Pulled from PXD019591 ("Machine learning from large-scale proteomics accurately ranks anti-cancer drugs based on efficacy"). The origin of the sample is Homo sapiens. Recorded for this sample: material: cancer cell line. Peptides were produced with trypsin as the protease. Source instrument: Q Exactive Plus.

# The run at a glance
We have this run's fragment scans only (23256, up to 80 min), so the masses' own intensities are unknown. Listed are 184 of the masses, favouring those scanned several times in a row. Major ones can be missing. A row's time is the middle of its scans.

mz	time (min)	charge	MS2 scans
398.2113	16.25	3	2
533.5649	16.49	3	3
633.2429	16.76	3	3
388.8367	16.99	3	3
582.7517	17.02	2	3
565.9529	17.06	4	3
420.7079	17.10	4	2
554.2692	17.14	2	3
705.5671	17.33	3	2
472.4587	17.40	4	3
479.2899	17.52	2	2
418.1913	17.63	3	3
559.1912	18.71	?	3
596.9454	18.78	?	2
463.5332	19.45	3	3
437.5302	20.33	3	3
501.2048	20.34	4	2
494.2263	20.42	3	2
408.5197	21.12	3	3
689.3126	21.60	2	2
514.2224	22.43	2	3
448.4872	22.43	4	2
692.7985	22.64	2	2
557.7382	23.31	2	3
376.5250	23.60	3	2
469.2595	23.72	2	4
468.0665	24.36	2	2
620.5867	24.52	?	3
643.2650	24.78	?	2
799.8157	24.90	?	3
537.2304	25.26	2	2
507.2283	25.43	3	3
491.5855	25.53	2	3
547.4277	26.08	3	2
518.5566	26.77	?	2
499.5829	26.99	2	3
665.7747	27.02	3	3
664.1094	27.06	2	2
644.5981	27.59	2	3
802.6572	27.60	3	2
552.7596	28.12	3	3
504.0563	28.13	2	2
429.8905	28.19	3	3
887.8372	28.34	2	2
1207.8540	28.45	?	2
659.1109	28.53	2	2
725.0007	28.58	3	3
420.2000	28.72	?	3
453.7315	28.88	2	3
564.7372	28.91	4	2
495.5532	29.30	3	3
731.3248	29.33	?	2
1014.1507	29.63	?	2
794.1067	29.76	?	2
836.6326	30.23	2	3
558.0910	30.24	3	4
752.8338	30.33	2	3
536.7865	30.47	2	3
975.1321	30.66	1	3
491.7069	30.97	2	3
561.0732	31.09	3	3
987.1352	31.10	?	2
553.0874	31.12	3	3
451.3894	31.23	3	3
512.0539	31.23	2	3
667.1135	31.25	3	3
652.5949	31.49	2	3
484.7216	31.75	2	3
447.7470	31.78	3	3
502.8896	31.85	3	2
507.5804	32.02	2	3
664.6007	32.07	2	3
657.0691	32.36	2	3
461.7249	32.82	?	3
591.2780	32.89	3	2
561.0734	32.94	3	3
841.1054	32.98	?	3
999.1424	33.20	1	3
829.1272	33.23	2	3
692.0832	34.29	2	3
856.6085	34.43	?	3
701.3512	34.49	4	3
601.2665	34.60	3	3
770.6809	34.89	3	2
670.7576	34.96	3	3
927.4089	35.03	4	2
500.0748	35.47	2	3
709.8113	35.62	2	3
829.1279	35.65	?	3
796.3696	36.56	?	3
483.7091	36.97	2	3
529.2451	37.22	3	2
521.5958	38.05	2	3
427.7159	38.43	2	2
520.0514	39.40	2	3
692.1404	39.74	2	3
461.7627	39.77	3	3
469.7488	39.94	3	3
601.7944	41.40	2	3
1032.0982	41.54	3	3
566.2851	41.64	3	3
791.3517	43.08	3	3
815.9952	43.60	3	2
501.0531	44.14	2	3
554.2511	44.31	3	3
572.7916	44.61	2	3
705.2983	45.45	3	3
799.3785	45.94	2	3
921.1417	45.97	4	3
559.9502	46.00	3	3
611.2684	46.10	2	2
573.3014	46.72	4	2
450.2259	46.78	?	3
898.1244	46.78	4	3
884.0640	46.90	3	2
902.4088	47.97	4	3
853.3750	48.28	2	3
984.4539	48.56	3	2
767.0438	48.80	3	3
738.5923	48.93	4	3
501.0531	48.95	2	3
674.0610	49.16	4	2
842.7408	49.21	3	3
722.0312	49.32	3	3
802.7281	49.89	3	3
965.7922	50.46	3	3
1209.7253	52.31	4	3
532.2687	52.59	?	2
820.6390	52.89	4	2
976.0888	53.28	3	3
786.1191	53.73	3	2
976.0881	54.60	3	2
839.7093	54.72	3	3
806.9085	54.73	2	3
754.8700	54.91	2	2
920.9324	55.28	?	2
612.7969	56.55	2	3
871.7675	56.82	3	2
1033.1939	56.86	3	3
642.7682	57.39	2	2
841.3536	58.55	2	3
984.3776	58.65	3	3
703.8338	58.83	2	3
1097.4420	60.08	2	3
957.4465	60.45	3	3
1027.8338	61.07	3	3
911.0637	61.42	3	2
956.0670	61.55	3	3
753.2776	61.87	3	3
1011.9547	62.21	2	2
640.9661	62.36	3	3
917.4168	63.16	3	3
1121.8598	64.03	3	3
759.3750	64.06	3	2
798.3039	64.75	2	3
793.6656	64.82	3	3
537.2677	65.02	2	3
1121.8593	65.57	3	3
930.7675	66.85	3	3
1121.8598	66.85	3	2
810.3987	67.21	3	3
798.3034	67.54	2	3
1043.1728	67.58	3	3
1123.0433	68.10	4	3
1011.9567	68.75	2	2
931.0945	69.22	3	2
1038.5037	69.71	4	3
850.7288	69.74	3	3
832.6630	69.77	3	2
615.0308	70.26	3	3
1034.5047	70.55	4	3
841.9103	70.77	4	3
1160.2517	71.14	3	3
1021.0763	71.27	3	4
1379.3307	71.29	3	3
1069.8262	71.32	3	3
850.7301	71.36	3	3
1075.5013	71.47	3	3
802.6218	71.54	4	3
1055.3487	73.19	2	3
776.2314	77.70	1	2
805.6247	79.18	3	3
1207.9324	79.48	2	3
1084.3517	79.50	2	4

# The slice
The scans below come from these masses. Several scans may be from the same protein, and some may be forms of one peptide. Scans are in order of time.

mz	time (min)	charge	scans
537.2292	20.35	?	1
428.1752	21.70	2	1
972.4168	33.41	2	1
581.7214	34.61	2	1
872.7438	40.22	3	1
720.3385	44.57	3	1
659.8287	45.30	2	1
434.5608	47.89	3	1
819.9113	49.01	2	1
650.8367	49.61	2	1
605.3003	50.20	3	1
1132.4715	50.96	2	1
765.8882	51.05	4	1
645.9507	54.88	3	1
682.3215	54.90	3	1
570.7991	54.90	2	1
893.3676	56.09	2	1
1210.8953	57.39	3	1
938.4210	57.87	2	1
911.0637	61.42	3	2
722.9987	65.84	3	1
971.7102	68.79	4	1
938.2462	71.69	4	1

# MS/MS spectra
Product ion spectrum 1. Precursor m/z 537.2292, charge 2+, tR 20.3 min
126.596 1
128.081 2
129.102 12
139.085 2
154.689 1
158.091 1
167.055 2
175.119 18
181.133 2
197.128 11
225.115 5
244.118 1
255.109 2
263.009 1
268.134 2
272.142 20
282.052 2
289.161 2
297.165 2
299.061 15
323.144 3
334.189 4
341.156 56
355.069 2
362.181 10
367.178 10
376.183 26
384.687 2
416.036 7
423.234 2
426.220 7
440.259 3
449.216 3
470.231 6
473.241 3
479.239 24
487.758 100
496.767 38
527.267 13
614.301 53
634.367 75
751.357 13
Fragment matches:
  175.12 y1 +R
  289.16 y2 +N
  426.22 y3 +H
  527.27 y4 +T
  614.30 y5 +S
  751.36 y6 +H
  376.18 y6^2+
  158.09 y1-NH3
  367.18 y6-H2O^2+
  362.18 b3-H3PO4
  449.22 b4-H3PO4
Peptide call: (+42.01)-S(+79.97)LHSTHNR
Match confidence: 99%
From: Kinesin-like protein KIF14 (KIF14, Q15058)

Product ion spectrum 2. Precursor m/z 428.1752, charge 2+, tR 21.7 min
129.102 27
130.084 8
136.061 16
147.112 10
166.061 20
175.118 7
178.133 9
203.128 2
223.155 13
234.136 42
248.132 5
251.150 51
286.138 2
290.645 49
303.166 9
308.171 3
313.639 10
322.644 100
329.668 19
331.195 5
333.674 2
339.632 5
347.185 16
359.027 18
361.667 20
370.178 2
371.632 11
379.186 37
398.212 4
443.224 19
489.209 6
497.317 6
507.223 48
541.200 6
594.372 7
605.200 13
Fragment matches:
  147.11 y1 +K
  605.20 y5
  371.63 y6^2+ +H
  251.15 b2 +LH
  308.17 b3 +G
  129.10 y1-H2O
  130.08 y1-NH3
  303.17 y3-H3PO4
  507.22 y5-H3PO4
  541.20 y5-CH4SO
  322.64 y6-H3PO4^2+
  339.63 y6-CH4SO^2+
  223.16 a2
  379.19 p-H3PO4^2+
Peptide call: LHGM(+15.99)SS(+79.97)K
Match confidence: 55%
Other possibilities: LHGM(+15.99)S(+79.97)SK, 40%
From: G patch domain-containing protein 2 (GPATCH2, Q9NW75)

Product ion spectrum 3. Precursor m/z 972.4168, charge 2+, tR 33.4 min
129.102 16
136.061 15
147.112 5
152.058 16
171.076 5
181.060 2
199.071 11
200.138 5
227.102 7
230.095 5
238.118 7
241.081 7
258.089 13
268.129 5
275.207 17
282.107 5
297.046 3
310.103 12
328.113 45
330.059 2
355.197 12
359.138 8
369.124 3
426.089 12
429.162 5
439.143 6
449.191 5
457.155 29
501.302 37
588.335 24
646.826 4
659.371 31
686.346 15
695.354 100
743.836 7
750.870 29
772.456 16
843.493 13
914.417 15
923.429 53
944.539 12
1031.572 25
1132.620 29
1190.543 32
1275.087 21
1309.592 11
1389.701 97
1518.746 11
Fragment matches:
  147.11 y1 +K
  275.21 y2 +K
  501.30 y4 +PE
  588.34 y5 +S
  659.37 y6 +A
  772.46 y7 +I
  843.49 y8 +A
  944.54 y9 +T
  1031.57 y10 +S
  1132.62 y11 +T
  646.83 y12^2+ +C(+57.02)
  1389.70 y13 +P
  695.35 y13^2+
  1518.75 y14 +E
  297.05 b2 +S(+79.97)E
  426.09 b3 +E
  129.10 y1-H2O
  686.35 y13-H2O^2+
  750.87 y14-H2O^2+
  199.07 b2-H3PO4
  328.11 b3-H3PO4
  457.16 b4-H3PO4
  923.43 p-H3PO4^2+
  227.10 internal EP
  230.10 internal PC(+57.02)-CO
  258.09 internal PC(+57.02)
  355.20 internal PEK
  359.14 internal PC(+57.02)T
Peptide call: S(+79.97)EEEPC(+57.02)TSTAIASPEKK
Match confidence: 99%
From: Nucleolar protein 58 (NOP58, Q9Y2X3)

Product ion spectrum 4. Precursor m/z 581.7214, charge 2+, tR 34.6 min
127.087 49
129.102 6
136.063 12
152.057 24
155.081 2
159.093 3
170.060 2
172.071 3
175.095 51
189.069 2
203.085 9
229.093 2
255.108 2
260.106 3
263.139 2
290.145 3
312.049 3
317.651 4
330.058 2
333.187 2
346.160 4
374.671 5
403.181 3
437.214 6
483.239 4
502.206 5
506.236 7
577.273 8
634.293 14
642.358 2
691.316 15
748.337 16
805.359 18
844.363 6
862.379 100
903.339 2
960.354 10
Fragment matches:
  290.15 y2 +DR
  437.21 y3 +F
  903.34 y9
  960.35 y10 +G
  203.09 b2 +AM
  260.11 b3 +G
  506.24 y4-H3PO4
  577.27 y5-H3PO4
  634.29 y6-H3PO4
  317.65 y6-H3PO4^2+
  691.32 y7-H3PO4
  346.16 y7-H3PO4^2+
  748.34 y8-H3PO4
  374.67 y8-H3PO4^2+
  805.36 y9-H3PO4
  403.18 y9-H3PO4^2+
  862.38 y10-H3PO4
  172.07 internal GGG
  189.07 internal MG
  229.09 internal GGGG
Peptide call: AMGGGGGAS(+79.97)FDR
Match confidence: 99%
From: Heterogeneous nuclear ribonucleoprotein M (HNRNPM, P52272)

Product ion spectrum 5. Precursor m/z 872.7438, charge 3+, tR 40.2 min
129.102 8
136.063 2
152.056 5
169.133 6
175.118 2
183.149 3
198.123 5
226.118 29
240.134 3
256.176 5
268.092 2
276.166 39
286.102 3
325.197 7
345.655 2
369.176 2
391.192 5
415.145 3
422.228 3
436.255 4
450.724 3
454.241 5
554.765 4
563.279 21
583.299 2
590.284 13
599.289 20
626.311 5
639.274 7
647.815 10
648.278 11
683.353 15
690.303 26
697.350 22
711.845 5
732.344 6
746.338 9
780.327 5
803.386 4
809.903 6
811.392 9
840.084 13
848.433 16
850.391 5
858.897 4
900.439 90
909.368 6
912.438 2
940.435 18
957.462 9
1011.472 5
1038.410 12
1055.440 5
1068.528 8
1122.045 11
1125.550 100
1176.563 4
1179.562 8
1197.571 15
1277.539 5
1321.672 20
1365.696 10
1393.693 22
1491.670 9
Fragment matches:
  175.12 y1 +R
  276.17 y2 +T
  391.19 y3 +D
  690.30 y6 +PSD
  345.66 y6^2+
  803.39 y7 +L
  900.44 y8 +P
  450.72 y8^2+
  1125.55 y10 +PQ
  563.28 y10^2+
  1321.67 y12 +PV
  256.18 b2 +RV
  780.33 b6
  909.37 b7 +E
  1038.41 b8 +E
  648.28 b10^2+ +KE
  1491.67 b12 +PV
  746.34 b12^2+
  858.90 b14^2+ +PQ
  1011.47 y9-NH3
  554.77 y10-NH3^2+
  325.20 b3-H3PO4
  454.24 b4-H3PO4
  811.39 b7-H3PO4
  940.44 b8-H3PO4
  1068.53 b9-H3PO4
  1197.57 b10-H3PO4
  1277.54 b10-H2O
  599.29 b10-H3PO4^2+
  639.27 b10-H2O^2+
  647.82 b11-H3PO4^2+
  1393.69 b12-H3PO4
  697.35 b12-H3PO4^2+
  809.90 b14-H3PO4^2+
  1122.05 b20-H3PO4^2+
  840.08 p-H3PO4^3+
  198.12 internal PQ-CO
  226.12 internal PQ
  415.15 internal PSDD
  436.26 internal PQPL
Peptide call: RVS(+79.97)EVEEEKEPVPQPLPSDDTR
Match confidence: 99%
From: U4/U6.U5 tri-snRNP-associated protein 1 (SART1, O43290)

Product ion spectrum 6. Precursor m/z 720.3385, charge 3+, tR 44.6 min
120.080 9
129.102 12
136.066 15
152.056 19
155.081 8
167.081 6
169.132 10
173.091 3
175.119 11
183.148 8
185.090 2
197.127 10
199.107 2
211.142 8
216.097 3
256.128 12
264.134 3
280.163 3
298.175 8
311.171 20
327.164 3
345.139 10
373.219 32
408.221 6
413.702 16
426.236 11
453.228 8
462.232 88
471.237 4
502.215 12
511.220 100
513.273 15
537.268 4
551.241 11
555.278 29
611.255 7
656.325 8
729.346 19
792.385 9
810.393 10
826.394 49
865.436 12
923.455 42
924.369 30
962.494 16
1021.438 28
Fragment matches:
  175.12 y1 +R
  373.22 y3 +PT
  611.26 y5 +AS(+79.97)
  924.37 y8 +PSE
  1021.44 y9 +P
  511.22 y9^2+
  173.09 b2 +AT
  513.27 y5-H3PO4
  729.35 y7-H3PO4
  826.39 y8-H3PO4
  413.70 y8-H3PO4^2+
  923.46 y9-H3PO4
  462.23 y9-H3PO4^2+
  502.22 y9-H2O^2+
  155.08 b2-H2O
  256.13 b3-H2O
  810.39 b8-H2O
  167.08 internal PS-H2O
  169.13 internal PV-CO
  183.15 internal PL-CO
  185.09 internal PS
  197.13 internal PV
  199.11 internal TP
  211.14 internal PL
  216.10 internal SQ
  280.16 internal PLS-H2O
  298.18 internal PLS
  311.17 internal PVN
  345.14 internal SQE
  408.22 internal PVNP
  426.24 internal PLSQ
  555.28 internal PLSQE
Peptide call: ATTPLSQEPVNPPSEAS(+79.97)PTR
Match confidence: 90%
From: Serine/arginine repetitive matrix protein 2 (SRRM2, Q9UQ35)

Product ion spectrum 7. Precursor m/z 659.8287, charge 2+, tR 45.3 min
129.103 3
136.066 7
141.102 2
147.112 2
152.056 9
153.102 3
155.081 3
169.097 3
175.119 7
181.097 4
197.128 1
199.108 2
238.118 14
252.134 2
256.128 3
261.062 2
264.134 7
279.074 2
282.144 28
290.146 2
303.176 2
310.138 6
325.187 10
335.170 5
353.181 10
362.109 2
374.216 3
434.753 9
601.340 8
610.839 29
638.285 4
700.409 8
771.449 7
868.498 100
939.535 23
Fragment matches:
  175.12 y1 +R
  303.18 y3 +GA
  374.22 y4 +A
  601.34 y6 +NL
  700.41 y7 +V
  771.45 y8 +A
  868.50 y9 +P
  434.75 y9^2+
  939.54 y10 +A
  279.07 b2 +T(+79.97)P
  181.10 b2-H3PO4
  261.06 b2-H2O
  282.14 b3-H3PO4
  362.11 b3-H2O
  353.18 b4-H3PO4
  610.84 p-H3PO4^2+
  141.10 internal AP-CO
  169.10 internal AP
  199.11 internal PT
Peptide call: T(+79.97)PTAPAVNLAGAR
Match confidence: 98%
From: Serine/arginine repetitive matrix protein 2 (SRRM2, Q9UQ35)

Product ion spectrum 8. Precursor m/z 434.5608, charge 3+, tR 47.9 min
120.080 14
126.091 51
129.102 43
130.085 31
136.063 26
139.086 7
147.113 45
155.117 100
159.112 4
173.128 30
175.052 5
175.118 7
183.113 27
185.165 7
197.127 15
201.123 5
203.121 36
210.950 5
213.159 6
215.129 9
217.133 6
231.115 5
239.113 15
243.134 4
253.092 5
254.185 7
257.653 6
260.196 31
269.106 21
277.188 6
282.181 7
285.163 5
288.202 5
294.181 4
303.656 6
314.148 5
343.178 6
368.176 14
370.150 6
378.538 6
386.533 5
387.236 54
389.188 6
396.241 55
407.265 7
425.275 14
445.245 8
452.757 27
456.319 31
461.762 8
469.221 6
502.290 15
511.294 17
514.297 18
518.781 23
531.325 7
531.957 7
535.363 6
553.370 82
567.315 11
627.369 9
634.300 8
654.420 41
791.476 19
Fragment matches:
  147.11 y1 +K
  260.20 y2 +L
  456.32 y4 +PV
  553.37 y5 +P
  277.19 y5^2+
  654.42 y6 +T
  791.48 y7 +H
  396.24 y7^2+
  461.76 y8^2+ +M
  511.29 y9^2+ +V
  129.10 y1-H2O
  130.09 y1-NH3
  387.24 y7-H2O^2+
  452.76 y8-H2O^2+
  502.29 y9-H2O^2+
  183.11 b2-H3PO4
  282.18 b3-H3PO4
  253.09 a2
  185.17 internal LV-CO
  197.13 internal PV
  203.12 internal VM-CO
  213.16 internal LV
  231.12 internal VM
  239.11 internal HT
  269.11 internal MH
  294.18 internal PPV
  368.18 internal VMH
  407.27 internal PPVL
  469.22 internal VMHT
Peptide call: S(+79.97)LVMHTPPVLK
Match confidence: 99%
From: Proliferation marker protein Ki-67 (MKI67, P46013)

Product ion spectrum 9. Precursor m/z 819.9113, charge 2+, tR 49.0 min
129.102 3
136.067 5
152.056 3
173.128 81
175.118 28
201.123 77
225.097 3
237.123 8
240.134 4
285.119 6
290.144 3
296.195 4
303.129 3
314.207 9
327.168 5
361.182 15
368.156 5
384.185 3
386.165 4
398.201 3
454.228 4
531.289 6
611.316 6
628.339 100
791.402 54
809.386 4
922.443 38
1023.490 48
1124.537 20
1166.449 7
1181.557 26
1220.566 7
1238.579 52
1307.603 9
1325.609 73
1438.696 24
Fragment matches: no ion series assigned
Peptide call: no confident match

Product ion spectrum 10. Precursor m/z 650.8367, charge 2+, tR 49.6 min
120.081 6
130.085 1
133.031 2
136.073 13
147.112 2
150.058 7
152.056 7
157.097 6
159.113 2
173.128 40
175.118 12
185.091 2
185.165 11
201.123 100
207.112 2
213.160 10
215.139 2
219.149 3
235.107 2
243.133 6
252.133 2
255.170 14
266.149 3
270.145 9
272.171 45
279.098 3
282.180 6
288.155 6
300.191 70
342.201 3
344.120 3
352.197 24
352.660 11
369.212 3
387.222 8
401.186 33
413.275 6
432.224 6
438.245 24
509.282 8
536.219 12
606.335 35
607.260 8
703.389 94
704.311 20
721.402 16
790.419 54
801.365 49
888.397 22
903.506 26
Fragment matches:
  175.12 y1 +R
  272.17 y2 +P
  536.22 y4 +PS(+79.97)
  607.26 y5 +A
  704.31 y6 +P
  352.66 y6^2+
  801.37 y7 +P
  401.19 y7^2+
  888.40 y8 +S
  201.12 b2 +SL
  300.19 b3 +V
  413.28 b4 +I
  438.25 y4-H3PO4
  509.28 y5-H3PO4
  606.34 y6-H3PO4
  703.39 y7-H3PO4
  352.20 y7-H3PO4^2+
  790.42 y8-H3PO4
  903.51 y9-H3PO4
  282.18 b3-H2O
  173.13 a2
  157.10 internal SP-CO
  185.09 internal SP
  185.17 internal LV-CO
  213.16 internal LV
  266.15 internal PPA
Peptide call: SLVISPPAPS(+79.97)PR
Match confidence: 99%
From: Proliferation marker protein Ki-67 (MKI67, P46013)

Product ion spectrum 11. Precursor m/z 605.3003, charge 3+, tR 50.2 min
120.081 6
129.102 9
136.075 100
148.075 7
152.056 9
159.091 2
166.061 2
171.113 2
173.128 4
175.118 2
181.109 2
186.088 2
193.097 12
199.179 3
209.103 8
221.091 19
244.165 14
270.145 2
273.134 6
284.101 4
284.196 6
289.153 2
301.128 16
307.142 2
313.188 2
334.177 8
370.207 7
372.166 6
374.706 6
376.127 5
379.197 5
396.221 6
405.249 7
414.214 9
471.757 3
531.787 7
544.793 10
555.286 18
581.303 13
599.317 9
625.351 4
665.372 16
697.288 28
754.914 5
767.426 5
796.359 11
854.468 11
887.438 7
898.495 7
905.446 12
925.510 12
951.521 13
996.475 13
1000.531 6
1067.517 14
Fragment matches:
  244.17 y2 +PK
  697.29 y6
  796.36 y7 +V
  996.48 y9 +SL
  1067.52 y10 +A
  221.09 b2 +YG
  334.18 b3 +L
  905.45 b8
  129.10 y1-H2O
  313.19 y3-H3PO4
  599.32 y6-H3PO4
  898.50 y9-H3PO4
  887.44 b8-H2O
  1000.53 b9-H2O
  193.10 a2
  171.11 internal GL
  181.11 internal HA-CO
  186.09 internal GQ
  209.10 internal HA
  273.13 internal YH-CO
  284.20 internal GLI
  301.13 internal YH
  372.17 internal YHA
  414.21 internal IYH
  136.08 immonium Y
Peptide call: YGLIYHASLVGQTS(+79.97)PK
Match confidence: 95%
Other possibilities: YGLIYHASLVGQT(+79.97)SPK, 5%
From: Nucleolar protein 58 (NOP58, Q9Y2X3)

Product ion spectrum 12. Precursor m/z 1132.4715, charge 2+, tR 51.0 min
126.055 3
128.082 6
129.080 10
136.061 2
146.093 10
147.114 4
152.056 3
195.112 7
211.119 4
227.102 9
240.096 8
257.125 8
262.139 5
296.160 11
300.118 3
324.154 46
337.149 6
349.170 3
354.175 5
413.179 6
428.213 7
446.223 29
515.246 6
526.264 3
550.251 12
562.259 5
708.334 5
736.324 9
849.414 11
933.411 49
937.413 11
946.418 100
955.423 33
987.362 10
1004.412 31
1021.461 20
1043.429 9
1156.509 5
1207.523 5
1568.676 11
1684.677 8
Fragment matches:
  147.11 y1 +K
  262.14 y2 +D
  349.17 y3 +S
  446.22 y4 +P
  987.36 y9
  1684.68 y15
  1004.41 y18^2+ +PPE
  257.13 b2 +QQ
  354.18 b3 +P
  428.21 y4-H2O
  515.25 y5-H3PO4
  955.42 y18-H3PO4^2+
  240.10 b2-NH3
  337.15 b3-NH3
  562.26 b5-H2O
  300.12 internal PSD
  324.15 internal PPE
  413.18 internal PEW
  526.26 internal PEWI
  550.25 internal PPEPE
  736.32 internal PPEPEW
Peptide call: QQPPEPEWIGDGESTS(+79.97)PSDK
Match confidence: 85%
Other possibilities: anything else, 15%
From: ATP-binding cassette sub-family F member 1 (ABCF1, Q8NE71)

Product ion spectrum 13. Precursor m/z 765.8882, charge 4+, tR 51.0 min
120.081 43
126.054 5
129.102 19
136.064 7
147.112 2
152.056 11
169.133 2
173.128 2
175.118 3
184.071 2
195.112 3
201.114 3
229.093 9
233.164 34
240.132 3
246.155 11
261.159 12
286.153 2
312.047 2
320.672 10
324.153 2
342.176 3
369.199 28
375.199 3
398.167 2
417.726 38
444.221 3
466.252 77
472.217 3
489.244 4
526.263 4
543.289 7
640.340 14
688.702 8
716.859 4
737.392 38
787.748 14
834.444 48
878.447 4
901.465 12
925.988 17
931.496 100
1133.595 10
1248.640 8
Fragment matches:
  175.12 y1 +R
  246.16 y2 +A
  543.29 y5 +PAE
  640.34 y6 +P
  320.67 y6^2+
  737.39 y7 +P
  369.20 y7^2+
  834.44 y8 +P
  417.73 y8^2+
  931.50 y9 +P
  466.25 y9^2+
  925.99 y19^2+
  688.70 y21^3+ +GR
  261.16 b2 +FL
  375.20 b3 +N
  489.24 b4 +N
  526.26 y5-NH3
  472.22 b4-NH3
  233.16 a2
  195.11 internal PP
  229.09 internal NN
  342.18 internal LNN
  120.08 immonium F
Peptide call: FLNNIS(+79.97)LDGRPPSLGPGGEKPPPPPAEAR
Match confidence: 85%
Other possibilities: anything else, 15%
From: CDK5 and ABL1 enzyme substrate 2 (CABLES2, Q9BTV7)

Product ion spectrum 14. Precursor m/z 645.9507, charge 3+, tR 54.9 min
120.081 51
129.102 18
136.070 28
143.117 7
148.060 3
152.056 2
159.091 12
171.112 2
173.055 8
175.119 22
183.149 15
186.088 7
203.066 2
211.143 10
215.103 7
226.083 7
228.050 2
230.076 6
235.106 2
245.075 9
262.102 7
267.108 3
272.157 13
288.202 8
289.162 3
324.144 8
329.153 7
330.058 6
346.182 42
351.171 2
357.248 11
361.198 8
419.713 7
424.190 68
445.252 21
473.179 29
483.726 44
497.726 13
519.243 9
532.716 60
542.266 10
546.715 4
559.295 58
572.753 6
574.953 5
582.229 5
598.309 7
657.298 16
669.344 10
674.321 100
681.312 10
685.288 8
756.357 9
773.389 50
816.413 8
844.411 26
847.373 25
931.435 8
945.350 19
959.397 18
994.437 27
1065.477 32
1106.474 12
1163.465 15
Fragment matches:
  175.12 y1 +R
  289.16 y2 +N
  346.18 y3 +G
  445.25 y4 +V
  559.30 y5 +N
  674.32 y6 +D
  773.39 y7 +V
  211.14 b2 +PL
  945.35 b7
  473.18 b7^2+
  546.72 b8^2+ +F
  1163.47 b9 +A
  582.23 b9^2+
  329.15 y3-NH3
  542.27 y5-NH3
  657.30 y6-NH3
  756.36 y7-NH3
  847.37 b7-H3PO4
  424.19 b7-H3PO4^2+
  994.44 b8-H3PO4
  497.73 b8-H3PO4^2+
  1065.48 b9-H3PO4
  183.15 a2
  143.12 internal AV-CO
  171.11 internal AV
  215.10 internal VD
  230.08 internal DN
  267.11 internal HE
  324.14 internal WH
  120.08 immonium F
  159.09 immonium W
Peptide call: PLWHES(+79.97)DFAVDNVGNR
Match confidence: 99%
From: G patch domain-containing protein 2 (GPATCH2, Q9NW75)

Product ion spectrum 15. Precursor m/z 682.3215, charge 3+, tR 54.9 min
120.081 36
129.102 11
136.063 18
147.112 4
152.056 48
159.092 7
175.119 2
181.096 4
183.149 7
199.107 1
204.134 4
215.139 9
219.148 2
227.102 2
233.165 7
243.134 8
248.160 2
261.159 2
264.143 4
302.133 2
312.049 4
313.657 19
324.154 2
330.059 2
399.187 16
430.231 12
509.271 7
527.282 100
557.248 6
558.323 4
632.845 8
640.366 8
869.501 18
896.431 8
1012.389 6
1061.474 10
Fragment matches:
  147.11 y1 +K
  204.13 y2 +G
  430.23 y4 +PE
  527.28 y5 +P
  264.14 y5^2+
  640.37 y6 +I
  243.13 b2 +LE
  1012.39 b8
  129.10 y1-H2O
  509.27 y5-H2O
  1061.47 b9-H3PO4
  215.14 a2
  199.11 internal PE-CO
  227.10 internal PE
  233.17 internal FI-CO
  261.16 internal FI
  324.15 internal PPE
  120.08 immonium F
Peptide call: LEEEKS(+79.97)TDFVFIPPEGK
Match confidence: 75%
Other possibilities: LEEEKST(+79.97)DFVFIPPEGK, 25%
From: Telomere-associated protein RIF1 (RIF1, Q5UIP0)

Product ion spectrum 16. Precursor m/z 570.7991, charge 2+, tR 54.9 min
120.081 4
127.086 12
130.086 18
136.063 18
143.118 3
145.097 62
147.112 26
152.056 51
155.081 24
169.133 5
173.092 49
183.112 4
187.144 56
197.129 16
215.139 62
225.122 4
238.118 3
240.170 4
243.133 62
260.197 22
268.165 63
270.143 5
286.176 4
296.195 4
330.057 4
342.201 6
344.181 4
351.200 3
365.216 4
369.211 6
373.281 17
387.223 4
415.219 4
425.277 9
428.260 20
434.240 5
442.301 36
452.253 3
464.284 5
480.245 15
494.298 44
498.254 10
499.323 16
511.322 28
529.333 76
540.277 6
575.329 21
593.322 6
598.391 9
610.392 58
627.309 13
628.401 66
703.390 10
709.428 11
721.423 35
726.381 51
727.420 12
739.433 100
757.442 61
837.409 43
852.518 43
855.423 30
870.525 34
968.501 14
Fragment matches:
  147.11 y1 +K
  260.20 y2 +I
  373.28 y3 +I
  540.28 y4 +S(+79.97)
  627.31 y5 +S
  726.38 y6 +V
  855.42 y7 +E
  968.50 y8 +L
  173.09 b2 +AT
  286.18 b3 +L
  415.22 b4 +E
  130.09 y1-NH3
  442.30 y4-H3PO4
  529.33 y5-H3PO4
  628.40 y6-H3PO4
  757.44 y7-H3PO4
  837.41 y7-H2O
  870.53 y8-H3PO4
  155.08 b2-H2O
  268.17 b3-H2O
  145.10 a2
  387.22 a4
  187.14 internal TL-CO
  197.13 internal TL-H2O
  215.14 internal TL
  225.12 internal LE-H2O
  243.13 internal LE
  342.20 internal LEV
  344.18 internal TLE
Peptide call: ATLEVSS(+79.97)IIK
Match confidence: 98%
From: ADP-ribosylation factor GTPase-activating protein 3 (ARFGAP3, Q9NP61)

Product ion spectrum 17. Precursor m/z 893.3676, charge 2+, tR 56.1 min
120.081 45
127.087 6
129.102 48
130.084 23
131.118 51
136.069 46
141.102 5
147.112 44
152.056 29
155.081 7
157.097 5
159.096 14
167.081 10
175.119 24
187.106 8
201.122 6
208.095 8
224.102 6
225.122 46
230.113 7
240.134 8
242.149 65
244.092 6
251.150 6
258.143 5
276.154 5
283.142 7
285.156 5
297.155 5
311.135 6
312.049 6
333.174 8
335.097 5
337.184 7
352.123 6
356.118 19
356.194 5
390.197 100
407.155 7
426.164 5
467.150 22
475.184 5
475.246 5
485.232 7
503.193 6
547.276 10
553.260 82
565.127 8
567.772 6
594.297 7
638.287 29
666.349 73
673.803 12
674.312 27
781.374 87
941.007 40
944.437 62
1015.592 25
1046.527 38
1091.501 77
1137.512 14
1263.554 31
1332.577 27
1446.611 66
Fragment matches:
  147.11 y1 +K
  276.15 y2 +E
  333.17 y3 +G
  390.20 y4 +G
  553.26 y5 +Y
  666.35 y6 +L
  781.37 y7 +D
  944.44 y8 +Y
  1091.50 y9 +F
  1263.55 y11 +GD
  242.15 b2 +IQ
  356.19 b3 +N
  129.10 y1-H2O
  130.08 y1-NH3
  258.14 y2-H2O
  1332.58 y12-H3PO4
  1446.61 y13-H3PO4
  225.12 b2-NH3
  244.09 internal GGE
  407.16 internal YGGE
  426.16 internal DFY
  120.08 immonium F
Peptide call: IQNS(+79.97)GDFYDLYGGEK
Match confidence: 99%
From: Tyrosine-protein phosphatase non-receptor type 6 (PTPN6, P29350)

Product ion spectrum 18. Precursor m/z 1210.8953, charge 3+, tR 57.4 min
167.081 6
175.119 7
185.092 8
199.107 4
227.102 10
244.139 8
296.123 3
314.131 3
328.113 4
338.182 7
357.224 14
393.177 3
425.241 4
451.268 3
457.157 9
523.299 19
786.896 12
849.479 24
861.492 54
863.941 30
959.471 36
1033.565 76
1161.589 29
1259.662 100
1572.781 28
Fragment matches:
  175.12 y1 +R
  338.18 y2 +Y
  451.27 y3 +I
  849.48 y7
  425.24 y7^2+
  1033.57 y9 +PS
  1259.66 y11 +PE
  1572.78 y14 +PSE
  786.90 y14^2+
  244.14 b2 +SR
  357.22 b3 +I
  959.47 b8
  523.30 b5-H3PO4
  861.49 b8-H3PO4
  167.08 internal PS-H2O
  185.09 internal PS
  199.11 internal TP
  227.10 internal PE
  328.11 internal PDD
  457.16 internal PDDE
Peptide call: SRIPS(+79.97)PLQPEMQGTPDDEPSEPEPSPSTLIYR
Match confidence: 90%
From: Protein lin-37 homolog (LIN37, Q96GY3)

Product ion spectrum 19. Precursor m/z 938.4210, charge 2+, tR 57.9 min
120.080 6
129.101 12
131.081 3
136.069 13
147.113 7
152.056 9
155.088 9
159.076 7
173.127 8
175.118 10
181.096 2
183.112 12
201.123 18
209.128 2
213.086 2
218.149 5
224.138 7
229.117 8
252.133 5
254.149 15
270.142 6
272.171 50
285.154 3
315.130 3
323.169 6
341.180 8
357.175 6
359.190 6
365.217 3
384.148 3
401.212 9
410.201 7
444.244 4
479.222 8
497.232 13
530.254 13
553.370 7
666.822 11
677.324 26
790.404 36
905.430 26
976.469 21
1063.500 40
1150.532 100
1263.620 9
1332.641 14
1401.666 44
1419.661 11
Fragment matches:
  175.12 y1 +R
  272.17 y2 +P
  401.21 y3 +E
  530.25 y4 +E
  677.32 y5 +F
  790.40 y6 +L
  905.43 y7 +D
  976.47 y8 +A
  1063.50 y9 +S
  1150.53 y10 +S
  1263.62 y11 +I
  201.12 b2 +LS
  359.19 b4 +AS
  1332.64 y12-H3PO4
  666.82 y12-H3PO4^2+
  1419.66 y13-H3PO4
  183.11 b2-H2O
  254.15 b3-H2O
  341.18 b4-H2O
  173.13 a2
  131.08 internal SA-CO
  159.08 internal SA
  229.12 internal DL
  120.08 immonium F
Peptide call: LSASSS(+79.97)ISSADLFEEPR
Match confidence: 98%
From: ADP-ribosylation factor GTPase-activating protein 3 (ARFGAP3, Q9NP61)

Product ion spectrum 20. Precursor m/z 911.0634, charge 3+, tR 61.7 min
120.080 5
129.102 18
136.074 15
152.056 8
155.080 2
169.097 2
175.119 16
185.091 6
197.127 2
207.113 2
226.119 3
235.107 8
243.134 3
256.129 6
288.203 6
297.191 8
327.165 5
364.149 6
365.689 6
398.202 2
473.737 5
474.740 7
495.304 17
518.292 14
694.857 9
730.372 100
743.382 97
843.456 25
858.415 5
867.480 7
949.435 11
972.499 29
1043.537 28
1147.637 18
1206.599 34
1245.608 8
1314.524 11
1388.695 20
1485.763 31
Fragment matches:
  175.12 y1 +R
  288.20 y2 +L
  518.29 y4 +ET
  730.37 y6 +PD
  365.69 y6^2+
  843.46 y7 +I
  972.50 y8 +E
  1043.54 y9 +A
  1206.60 y10 +Y
  1314.52 b12-H3PO4
  207.11 internal YA-CO
  235.11 internal YA
  243.13 internal IE
  364.15 internal YAE
  136.07 immonium Y
Peptide call: S(+79.97)HLSESC(+57.02)SIESDIYAEIPDETLR
Match confidence: 35%
Other possibilities: SHLSESC(+57.02)S(+79.97)IESDIYAEIPDETLR, 15%; SHLS(+79.97)ESC(+57.02)SIESDIYAEIPDETLR, 15%; SHLSESC(+57.02)SIES(+79.97)DIYAEIPDETLR, 15%; anything else, 20%
From: Protein-tyrosine kinase 2-beta (PTK2B, Q14289), if the peptide is right

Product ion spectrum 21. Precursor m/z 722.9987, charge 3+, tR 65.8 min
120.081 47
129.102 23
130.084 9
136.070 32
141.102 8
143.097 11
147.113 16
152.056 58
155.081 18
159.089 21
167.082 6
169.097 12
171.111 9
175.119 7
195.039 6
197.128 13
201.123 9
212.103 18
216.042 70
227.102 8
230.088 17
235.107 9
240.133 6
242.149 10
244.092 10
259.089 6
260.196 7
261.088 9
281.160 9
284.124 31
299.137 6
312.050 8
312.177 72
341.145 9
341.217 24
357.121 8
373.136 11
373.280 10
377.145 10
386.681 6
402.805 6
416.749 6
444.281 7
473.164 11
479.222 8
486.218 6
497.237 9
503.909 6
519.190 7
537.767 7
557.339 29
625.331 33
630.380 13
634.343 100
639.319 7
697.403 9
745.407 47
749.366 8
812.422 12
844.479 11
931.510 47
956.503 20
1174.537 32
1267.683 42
Fragment matches:
  147.11 y1 +K
  260.20 y2 +L
  373.28 y3 +L
  630.38 y5 +QE
  745.41 y6 +D
  844.48 y7 +V
  931.51 y8 +S
  1174.54 y9 +Y(+79.97)
  377.15 b3 +FDN
  129.10 y1-H2O
  130.08 y1-NH3
  235.11 a2
  373.14 internal DQE
  486.22 internal DQEL
  120.08 immonium F
  216.04 immonium Y(ph)
Peptide call: FDNVSSTELY(+79.97)SVDQELLK
Match confidence: 95%
From: La-related protein 1 (LARP1, Q6PKG0)

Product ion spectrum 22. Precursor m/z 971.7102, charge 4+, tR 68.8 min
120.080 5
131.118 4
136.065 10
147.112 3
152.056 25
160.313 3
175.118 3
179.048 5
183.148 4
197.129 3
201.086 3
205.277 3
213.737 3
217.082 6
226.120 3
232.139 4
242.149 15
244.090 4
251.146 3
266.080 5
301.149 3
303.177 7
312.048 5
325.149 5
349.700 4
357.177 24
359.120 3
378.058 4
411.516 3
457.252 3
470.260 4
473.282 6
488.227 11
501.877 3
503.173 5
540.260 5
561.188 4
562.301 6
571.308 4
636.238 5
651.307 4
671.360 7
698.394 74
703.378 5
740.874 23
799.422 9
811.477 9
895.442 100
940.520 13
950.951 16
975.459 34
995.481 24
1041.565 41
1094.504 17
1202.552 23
Fragment matches:
  175.12 y1 +R
  232.14 y2 +G
  303.18 y3 +A
  473.28 y5 +AV
  698.39 y7 +PQ
  349.70 y7^2+
  811.48 y8 +L
  940.52 y9 +E
  1041.57 y10 +T
  703.38 y13^2+ +HNI
  895.44 y17^2+
  995.48 y19^2+ +AE
  242.15 b2 +LQ
  357.18 b3 +D
  470.26 b4 +I
  799.42 b7 +SEL
  950.95 y18-H2O^2+
  1094.50 y21-H3PO4^2+
  1202.55 y23-H3PO4^2+
  540.26 b5-NH3
  201.09 internal EA
  217.08 internal SE
  226.12 internal PQ
  244.09 internal QD
  301.15 internal ATGA
  636.24 internal PDGDHN
Peptide call: LQDISELLATGAGLSES(+79.97)EAEPDGDHNITELPQAVAGR
Match confidence: 55%
Other possibilities: LQDISELLATGAGLS(+79.97)ESEAEPDGDHNITELPQAVAGR, 35%; anything else, 10%
From: Suppressor of SWI4 1 homolog (PPAN, Q9NQ55)

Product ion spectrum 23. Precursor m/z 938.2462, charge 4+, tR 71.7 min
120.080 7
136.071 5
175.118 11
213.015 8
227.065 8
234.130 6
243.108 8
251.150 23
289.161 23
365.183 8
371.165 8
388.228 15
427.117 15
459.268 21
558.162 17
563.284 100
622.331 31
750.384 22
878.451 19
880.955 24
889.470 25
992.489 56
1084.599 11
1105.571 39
Fragment matches:
  175.12 y1 +R
  289.16 y2 +N
  388.23 y3 +V
  459.27 y4 +A
  622.33 y5 +Y
  750.38 y6 +Q
  878.45 y7 +Q
  992.49 y8 +N
  1105.57 y9 +L
  251.15 b2 +LH
  243.11 internal NQ
  371.17 internal NQQ
Peptide call: LHPGLVSTPIS(+79.97)PQLVNQQLVMAQLLNQQYAVNR
Match confidence: 35%
Other possibilities: LHPGLVST(+79.97)PISPQLVNQQLVMAQLLNQQYAVNR, 30%; LHPGLVS(+79.97)TPISPQLVNQQLVMAQLLNQQYAVNR, 25%
From: DNA-binding protein SATB1 (SATB1, Q01826)

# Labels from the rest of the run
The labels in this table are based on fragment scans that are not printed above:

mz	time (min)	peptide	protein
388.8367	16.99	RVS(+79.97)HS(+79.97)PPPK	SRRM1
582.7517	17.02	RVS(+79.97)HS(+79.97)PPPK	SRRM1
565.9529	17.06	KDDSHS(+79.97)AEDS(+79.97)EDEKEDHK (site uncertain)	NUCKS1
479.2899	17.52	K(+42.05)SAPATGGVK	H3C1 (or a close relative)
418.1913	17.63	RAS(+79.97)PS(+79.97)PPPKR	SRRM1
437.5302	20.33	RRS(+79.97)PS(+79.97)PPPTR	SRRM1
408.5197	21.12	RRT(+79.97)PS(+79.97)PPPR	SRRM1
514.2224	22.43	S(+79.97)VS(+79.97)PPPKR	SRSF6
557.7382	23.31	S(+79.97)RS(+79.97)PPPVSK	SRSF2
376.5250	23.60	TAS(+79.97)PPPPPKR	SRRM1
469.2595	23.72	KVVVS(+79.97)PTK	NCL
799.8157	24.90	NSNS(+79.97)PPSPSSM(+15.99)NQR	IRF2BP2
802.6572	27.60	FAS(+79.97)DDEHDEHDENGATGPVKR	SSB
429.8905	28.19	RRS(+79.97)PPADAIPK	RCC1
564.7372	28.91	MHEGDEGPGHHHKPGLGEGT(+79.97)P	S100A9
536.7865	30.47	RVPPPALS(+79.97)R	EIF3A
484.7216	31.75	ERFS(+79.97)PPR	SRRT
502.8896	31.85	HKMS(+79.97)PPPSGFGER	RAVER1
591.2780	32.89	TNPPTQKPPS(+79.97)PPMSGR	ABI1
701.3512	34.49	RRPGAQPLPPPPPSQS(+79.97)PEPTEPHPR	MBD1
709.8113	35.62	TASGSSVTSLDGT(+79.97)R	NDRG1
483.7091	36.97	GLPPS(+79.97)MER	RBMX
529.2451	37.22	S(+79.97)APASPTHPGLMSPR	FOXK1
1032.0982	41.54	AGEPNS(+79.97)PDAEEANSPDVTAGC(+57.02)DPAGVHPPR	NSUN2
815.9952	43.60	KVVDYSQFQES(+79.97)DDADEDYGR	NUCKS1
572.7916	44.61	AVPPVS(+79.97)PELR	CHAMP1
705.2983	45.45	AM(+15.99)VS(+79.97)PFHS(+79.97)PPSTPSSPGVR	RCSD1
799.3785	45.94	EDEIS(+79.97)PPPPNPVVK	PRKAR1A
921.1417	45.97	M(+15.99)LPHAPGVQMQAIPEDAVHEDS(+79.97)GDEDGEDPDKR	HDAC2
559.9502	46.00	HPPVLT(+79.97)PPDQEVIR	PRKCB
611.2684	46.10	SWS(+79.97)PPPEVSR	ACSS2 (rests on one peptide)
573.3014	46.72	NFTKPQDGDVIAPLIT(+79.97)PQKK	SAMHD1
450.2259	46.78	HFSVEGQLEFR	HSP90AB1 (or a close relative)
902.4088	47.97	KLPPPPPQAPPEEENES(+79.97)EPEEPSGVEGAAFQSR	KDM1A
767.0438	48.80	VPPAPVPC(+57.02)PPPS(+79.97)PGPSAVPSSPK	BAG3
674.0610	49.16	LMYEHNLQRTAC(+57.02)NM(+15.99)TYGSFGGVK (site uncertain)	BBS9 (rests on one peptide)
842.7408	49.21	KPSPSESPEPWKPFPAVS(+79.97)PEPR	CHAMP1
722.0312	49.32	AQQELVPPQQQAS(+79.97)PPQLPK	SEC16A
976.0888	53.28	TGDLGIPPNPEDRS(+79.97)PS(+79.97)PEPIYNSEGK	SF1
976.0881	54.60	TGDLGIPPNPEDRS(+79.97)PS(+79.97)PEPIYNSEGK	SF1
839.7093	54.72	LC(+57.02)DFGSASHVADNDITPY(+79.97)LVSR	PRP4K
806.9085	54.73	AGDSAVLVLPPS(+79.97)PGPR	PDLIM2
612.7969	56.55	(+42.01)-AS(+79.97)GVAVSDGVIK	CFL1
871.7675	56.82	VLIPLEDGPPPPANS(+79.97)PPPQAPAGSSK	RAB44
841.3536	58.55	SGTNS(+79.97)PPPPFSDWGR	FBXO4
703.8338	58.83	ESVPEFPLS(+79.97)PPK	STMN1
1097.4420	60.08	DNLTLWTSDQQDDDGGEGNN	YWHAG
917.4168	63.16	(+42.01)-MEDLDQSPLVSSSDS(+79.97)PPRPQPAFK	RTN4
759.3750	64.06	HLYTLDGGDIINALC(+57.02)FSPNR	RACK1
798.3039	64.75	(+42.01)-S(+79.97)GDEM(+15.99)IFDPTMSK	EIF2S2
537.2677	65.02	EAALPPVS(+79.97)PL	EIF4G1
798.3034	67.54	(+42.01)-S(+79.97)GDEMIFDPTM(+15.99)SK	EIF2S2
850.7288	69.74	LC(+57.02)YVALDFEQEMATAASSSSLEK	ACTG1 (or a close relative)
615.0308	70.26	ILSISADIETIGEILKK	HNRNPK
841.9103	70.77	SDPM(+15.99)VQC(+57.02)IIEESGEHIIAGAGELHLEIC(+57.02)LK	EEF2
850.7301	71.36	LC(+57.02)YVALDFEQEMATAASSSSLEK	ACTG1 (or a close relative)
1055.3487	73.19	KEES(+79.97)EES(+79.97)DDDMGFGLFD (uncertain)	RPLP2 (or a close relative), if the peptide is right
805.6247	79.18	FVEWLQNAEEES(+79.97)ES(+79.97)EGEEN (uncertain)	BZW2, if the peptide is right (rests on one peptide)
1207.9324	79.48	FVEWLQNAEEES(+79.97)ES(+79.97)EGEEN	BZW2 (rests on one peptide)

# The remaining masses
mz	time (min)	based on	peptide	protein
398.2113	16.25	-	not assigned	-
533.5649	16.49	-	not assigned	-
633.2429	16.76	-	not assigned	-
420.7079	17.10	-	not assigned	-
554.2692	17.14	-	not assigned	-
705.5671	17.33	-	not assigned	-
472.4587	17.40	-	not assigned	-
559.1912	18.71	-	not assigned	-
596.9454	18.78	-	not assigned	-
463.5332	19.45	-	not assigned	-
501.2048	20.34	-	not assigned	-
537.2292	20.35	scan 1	(+42.01)-S(+79.97)LHSTHNR	KIF14
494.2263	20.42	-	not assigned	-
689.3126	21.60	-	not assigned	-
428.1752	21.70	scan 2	LHGM(+15.99)SS(+79.97)K (site uncertain)	GPATCH2
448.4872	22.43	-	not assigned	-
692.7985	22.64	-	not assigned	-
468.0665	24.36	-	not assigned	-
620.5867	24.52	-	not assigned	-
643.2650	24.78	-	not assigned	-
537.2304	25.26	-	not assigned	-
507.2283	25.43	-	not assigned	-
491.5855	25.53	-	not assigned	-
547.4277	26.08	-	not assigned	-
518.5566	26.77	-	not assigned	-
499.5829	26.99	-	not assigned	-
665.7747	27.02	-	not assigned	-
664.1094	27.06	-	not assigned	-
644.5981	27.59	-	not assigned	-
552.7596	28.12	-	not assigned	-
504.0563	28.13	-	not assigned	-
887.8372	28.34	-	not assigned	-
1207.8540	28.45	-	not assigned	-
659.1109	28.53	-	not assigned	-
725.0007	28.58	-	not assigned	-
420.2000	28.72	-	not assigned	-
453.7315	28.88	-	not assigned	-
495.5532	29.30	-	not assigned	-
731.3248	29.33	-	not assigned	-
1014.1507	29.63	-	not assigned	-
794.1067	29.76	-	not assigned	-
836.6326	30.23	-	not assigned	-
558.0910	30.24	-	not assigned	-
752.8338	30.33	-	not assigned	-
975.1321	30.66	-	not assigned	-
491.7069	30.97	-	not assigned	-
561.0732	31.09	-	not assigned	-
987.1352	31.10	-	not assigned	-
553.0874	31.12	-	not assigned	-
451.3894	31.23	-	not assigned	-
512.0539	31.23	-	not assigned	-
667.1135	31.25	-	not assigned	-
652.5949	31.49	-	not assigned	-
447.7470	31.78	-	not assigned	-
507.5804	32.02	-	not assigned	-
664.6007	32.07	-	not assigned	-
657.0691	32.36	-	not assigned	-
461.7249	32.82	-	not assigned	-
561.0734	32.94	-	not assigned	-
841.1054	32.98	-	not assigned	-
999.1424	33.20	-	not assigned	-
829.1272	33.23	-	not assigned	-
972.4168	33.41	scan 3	S(+79.97)EEEPC(+57.02)TSTAIASPEKK	NOP58
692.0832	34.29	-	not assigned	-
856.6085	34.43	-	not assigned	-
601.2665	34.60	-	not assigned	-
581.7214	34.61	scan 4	AMGGGGGAS(+79.97)FDR	HNRNPM
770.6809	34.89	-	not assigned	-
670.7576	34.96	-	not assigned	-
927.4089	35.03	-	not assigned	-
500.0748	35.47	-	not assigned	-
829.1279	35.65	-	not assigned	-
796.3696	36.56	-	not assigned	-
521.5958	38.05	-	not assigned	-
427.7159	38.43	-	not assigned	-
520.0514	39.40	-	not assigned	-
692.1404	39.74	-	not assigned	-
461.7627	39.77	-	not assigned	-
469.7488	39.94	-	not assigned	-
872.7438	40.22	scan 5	RVS(+79.97)EVEEEKEPVPQPLPSDDTR	SART1
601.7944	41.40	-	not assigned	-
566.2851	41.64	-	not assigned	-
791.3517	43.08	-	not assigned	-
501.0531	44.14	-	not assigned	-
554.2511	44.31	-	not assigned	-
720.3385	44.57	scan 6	ATTPLSQEPVNPPSEAS(+79.97)PTR	SRRM2
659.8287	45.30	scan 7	T(+79.97)PTAPAVNLAGAR	SRRM2
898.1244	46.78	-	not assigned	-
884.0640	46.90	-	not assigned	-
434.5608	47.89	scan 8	S(+79.97)LVMHTPPVLK	MKI67
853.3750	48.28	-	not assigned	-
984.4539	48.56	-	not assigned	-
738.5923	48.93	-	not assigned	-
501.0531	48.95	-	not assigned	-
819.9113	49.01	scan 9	not assigned	-
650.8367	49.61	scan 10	SLVISPPAPS(+79.97)PR	MKI67
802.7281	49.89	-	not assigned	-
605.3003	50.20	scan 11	YGLIYHASLVGQTS(+79.97)PK (site uncertain)	NOP58
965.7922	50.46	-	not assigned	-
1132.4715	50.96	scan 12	QQPPEPEWIGDGESTS(+79.97)PSDK	ABCF1
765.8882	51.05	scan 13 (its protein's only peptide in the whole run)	FLNNIS(+79.97)LDGRPPSLGPGGEKPPPPPAEAR	CABLES2 (rests on one peptide)
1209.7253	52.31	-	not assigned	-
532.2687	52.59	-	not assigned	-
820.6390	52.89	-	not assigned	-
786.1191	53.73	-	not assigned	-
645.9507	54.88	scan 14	PLWHES(+79.97)DFAVDNVGNR	GPATCH2
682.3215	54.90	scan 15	LEEEKS(+79.97)TDFVFIPPEGK (site uncertain)	RIF1
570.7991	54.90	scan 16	ATLEVSS(+79.97)IIK	ARFGAP3
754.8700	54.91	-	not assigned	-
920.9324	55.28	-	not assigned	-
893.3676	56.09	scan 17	IQNS(+79.97)GDFYDLYGGEK	PTPN6
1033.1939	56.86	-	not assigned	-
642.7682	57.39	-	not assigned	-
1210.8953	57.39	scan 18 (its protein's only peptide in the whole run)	SRIPS(+79.97)PLQPEMQGTPDDEPSEPEPSPSTLIYR	LIN37 (rests on one peptide)
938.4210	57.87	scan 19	LSASSS(+79.97)ISSADLFEEPR	ARFGAP3
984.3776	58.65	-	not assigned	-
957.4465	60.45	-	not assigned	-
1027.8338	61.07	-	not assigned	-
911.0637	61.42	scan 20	S(+79.97)HLSESC(+57.02)SIESDIYAEIPDETLR (only a guess)	PTK2B, if the peptide is right
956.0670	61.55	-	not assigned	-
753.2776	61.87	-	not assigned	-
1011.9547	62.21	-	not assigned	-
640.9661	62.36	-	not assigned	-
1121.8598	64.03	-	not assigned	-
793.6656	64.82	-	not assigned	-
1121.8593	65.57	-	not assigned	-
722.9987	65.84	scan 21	FDNVSSTELY(+79.97)SVDQELLK	LARP1
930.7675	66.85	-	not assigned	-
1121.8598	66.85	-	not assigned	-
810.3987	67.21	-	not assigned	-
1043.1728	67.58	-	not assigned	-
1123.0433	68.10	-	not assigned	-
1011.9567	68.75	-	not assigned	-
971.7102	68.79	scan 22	LQDISELLATGAGLSES(+79.97)EAEPDGDHNITELPQAVAGR (site uncertain)	PPAN
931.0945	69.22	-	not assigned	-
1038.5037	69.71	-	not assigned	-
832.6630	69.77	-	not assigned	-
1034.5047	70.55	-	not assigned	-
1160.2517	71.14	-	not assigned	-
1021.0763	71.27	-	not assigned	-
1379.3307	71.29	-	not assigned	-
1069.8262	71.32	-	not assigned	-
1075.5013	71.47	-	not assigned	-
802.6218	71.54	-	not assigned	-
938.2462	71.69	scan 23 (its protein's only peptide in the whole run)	LHPGLVSTPIS(+79.97)PQLVNQQLVMAQLLNQQYAVNR (site uncertain)	SATB1 (rests on one peptide)
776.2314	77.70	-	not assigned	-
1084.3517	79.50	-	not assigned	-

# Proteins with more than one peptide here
- Scans 2 and 14: 2 peptides of G patch domain-containing protein 2 (GPATCH2, Q9NW75). These scans cover residues 141-156 and 348-354 of its 528 residues.
- Scans 3 and 11: 2 peptides of Nucleolar protein 58 (NOP58, Q9Y2X3). These scans cover residues 338-353 and 502-518 of its 529 residues.
- Scans 6 and 7: 2 peptides of Serine/arginine repetitive matrix protein 2 (SRRM2, Q9UQ35). These scans cover residues 382-401 and 2289-2301 of its 2752 residues.
- Scans 8 and 10: 2 peptides of Proliferation marker protein Ki-67 (MKI67, P46013). These scans cover residues 538-548 and 575-586 of its 3256 residues.
- Scans 16 and 19: 2 peptides of ADP-ribosylation factor GTPase-activating protein 3 (ARFGAP3, Q9NP61). These scans cover residues 206-215 and 450-466 of its 516 residues.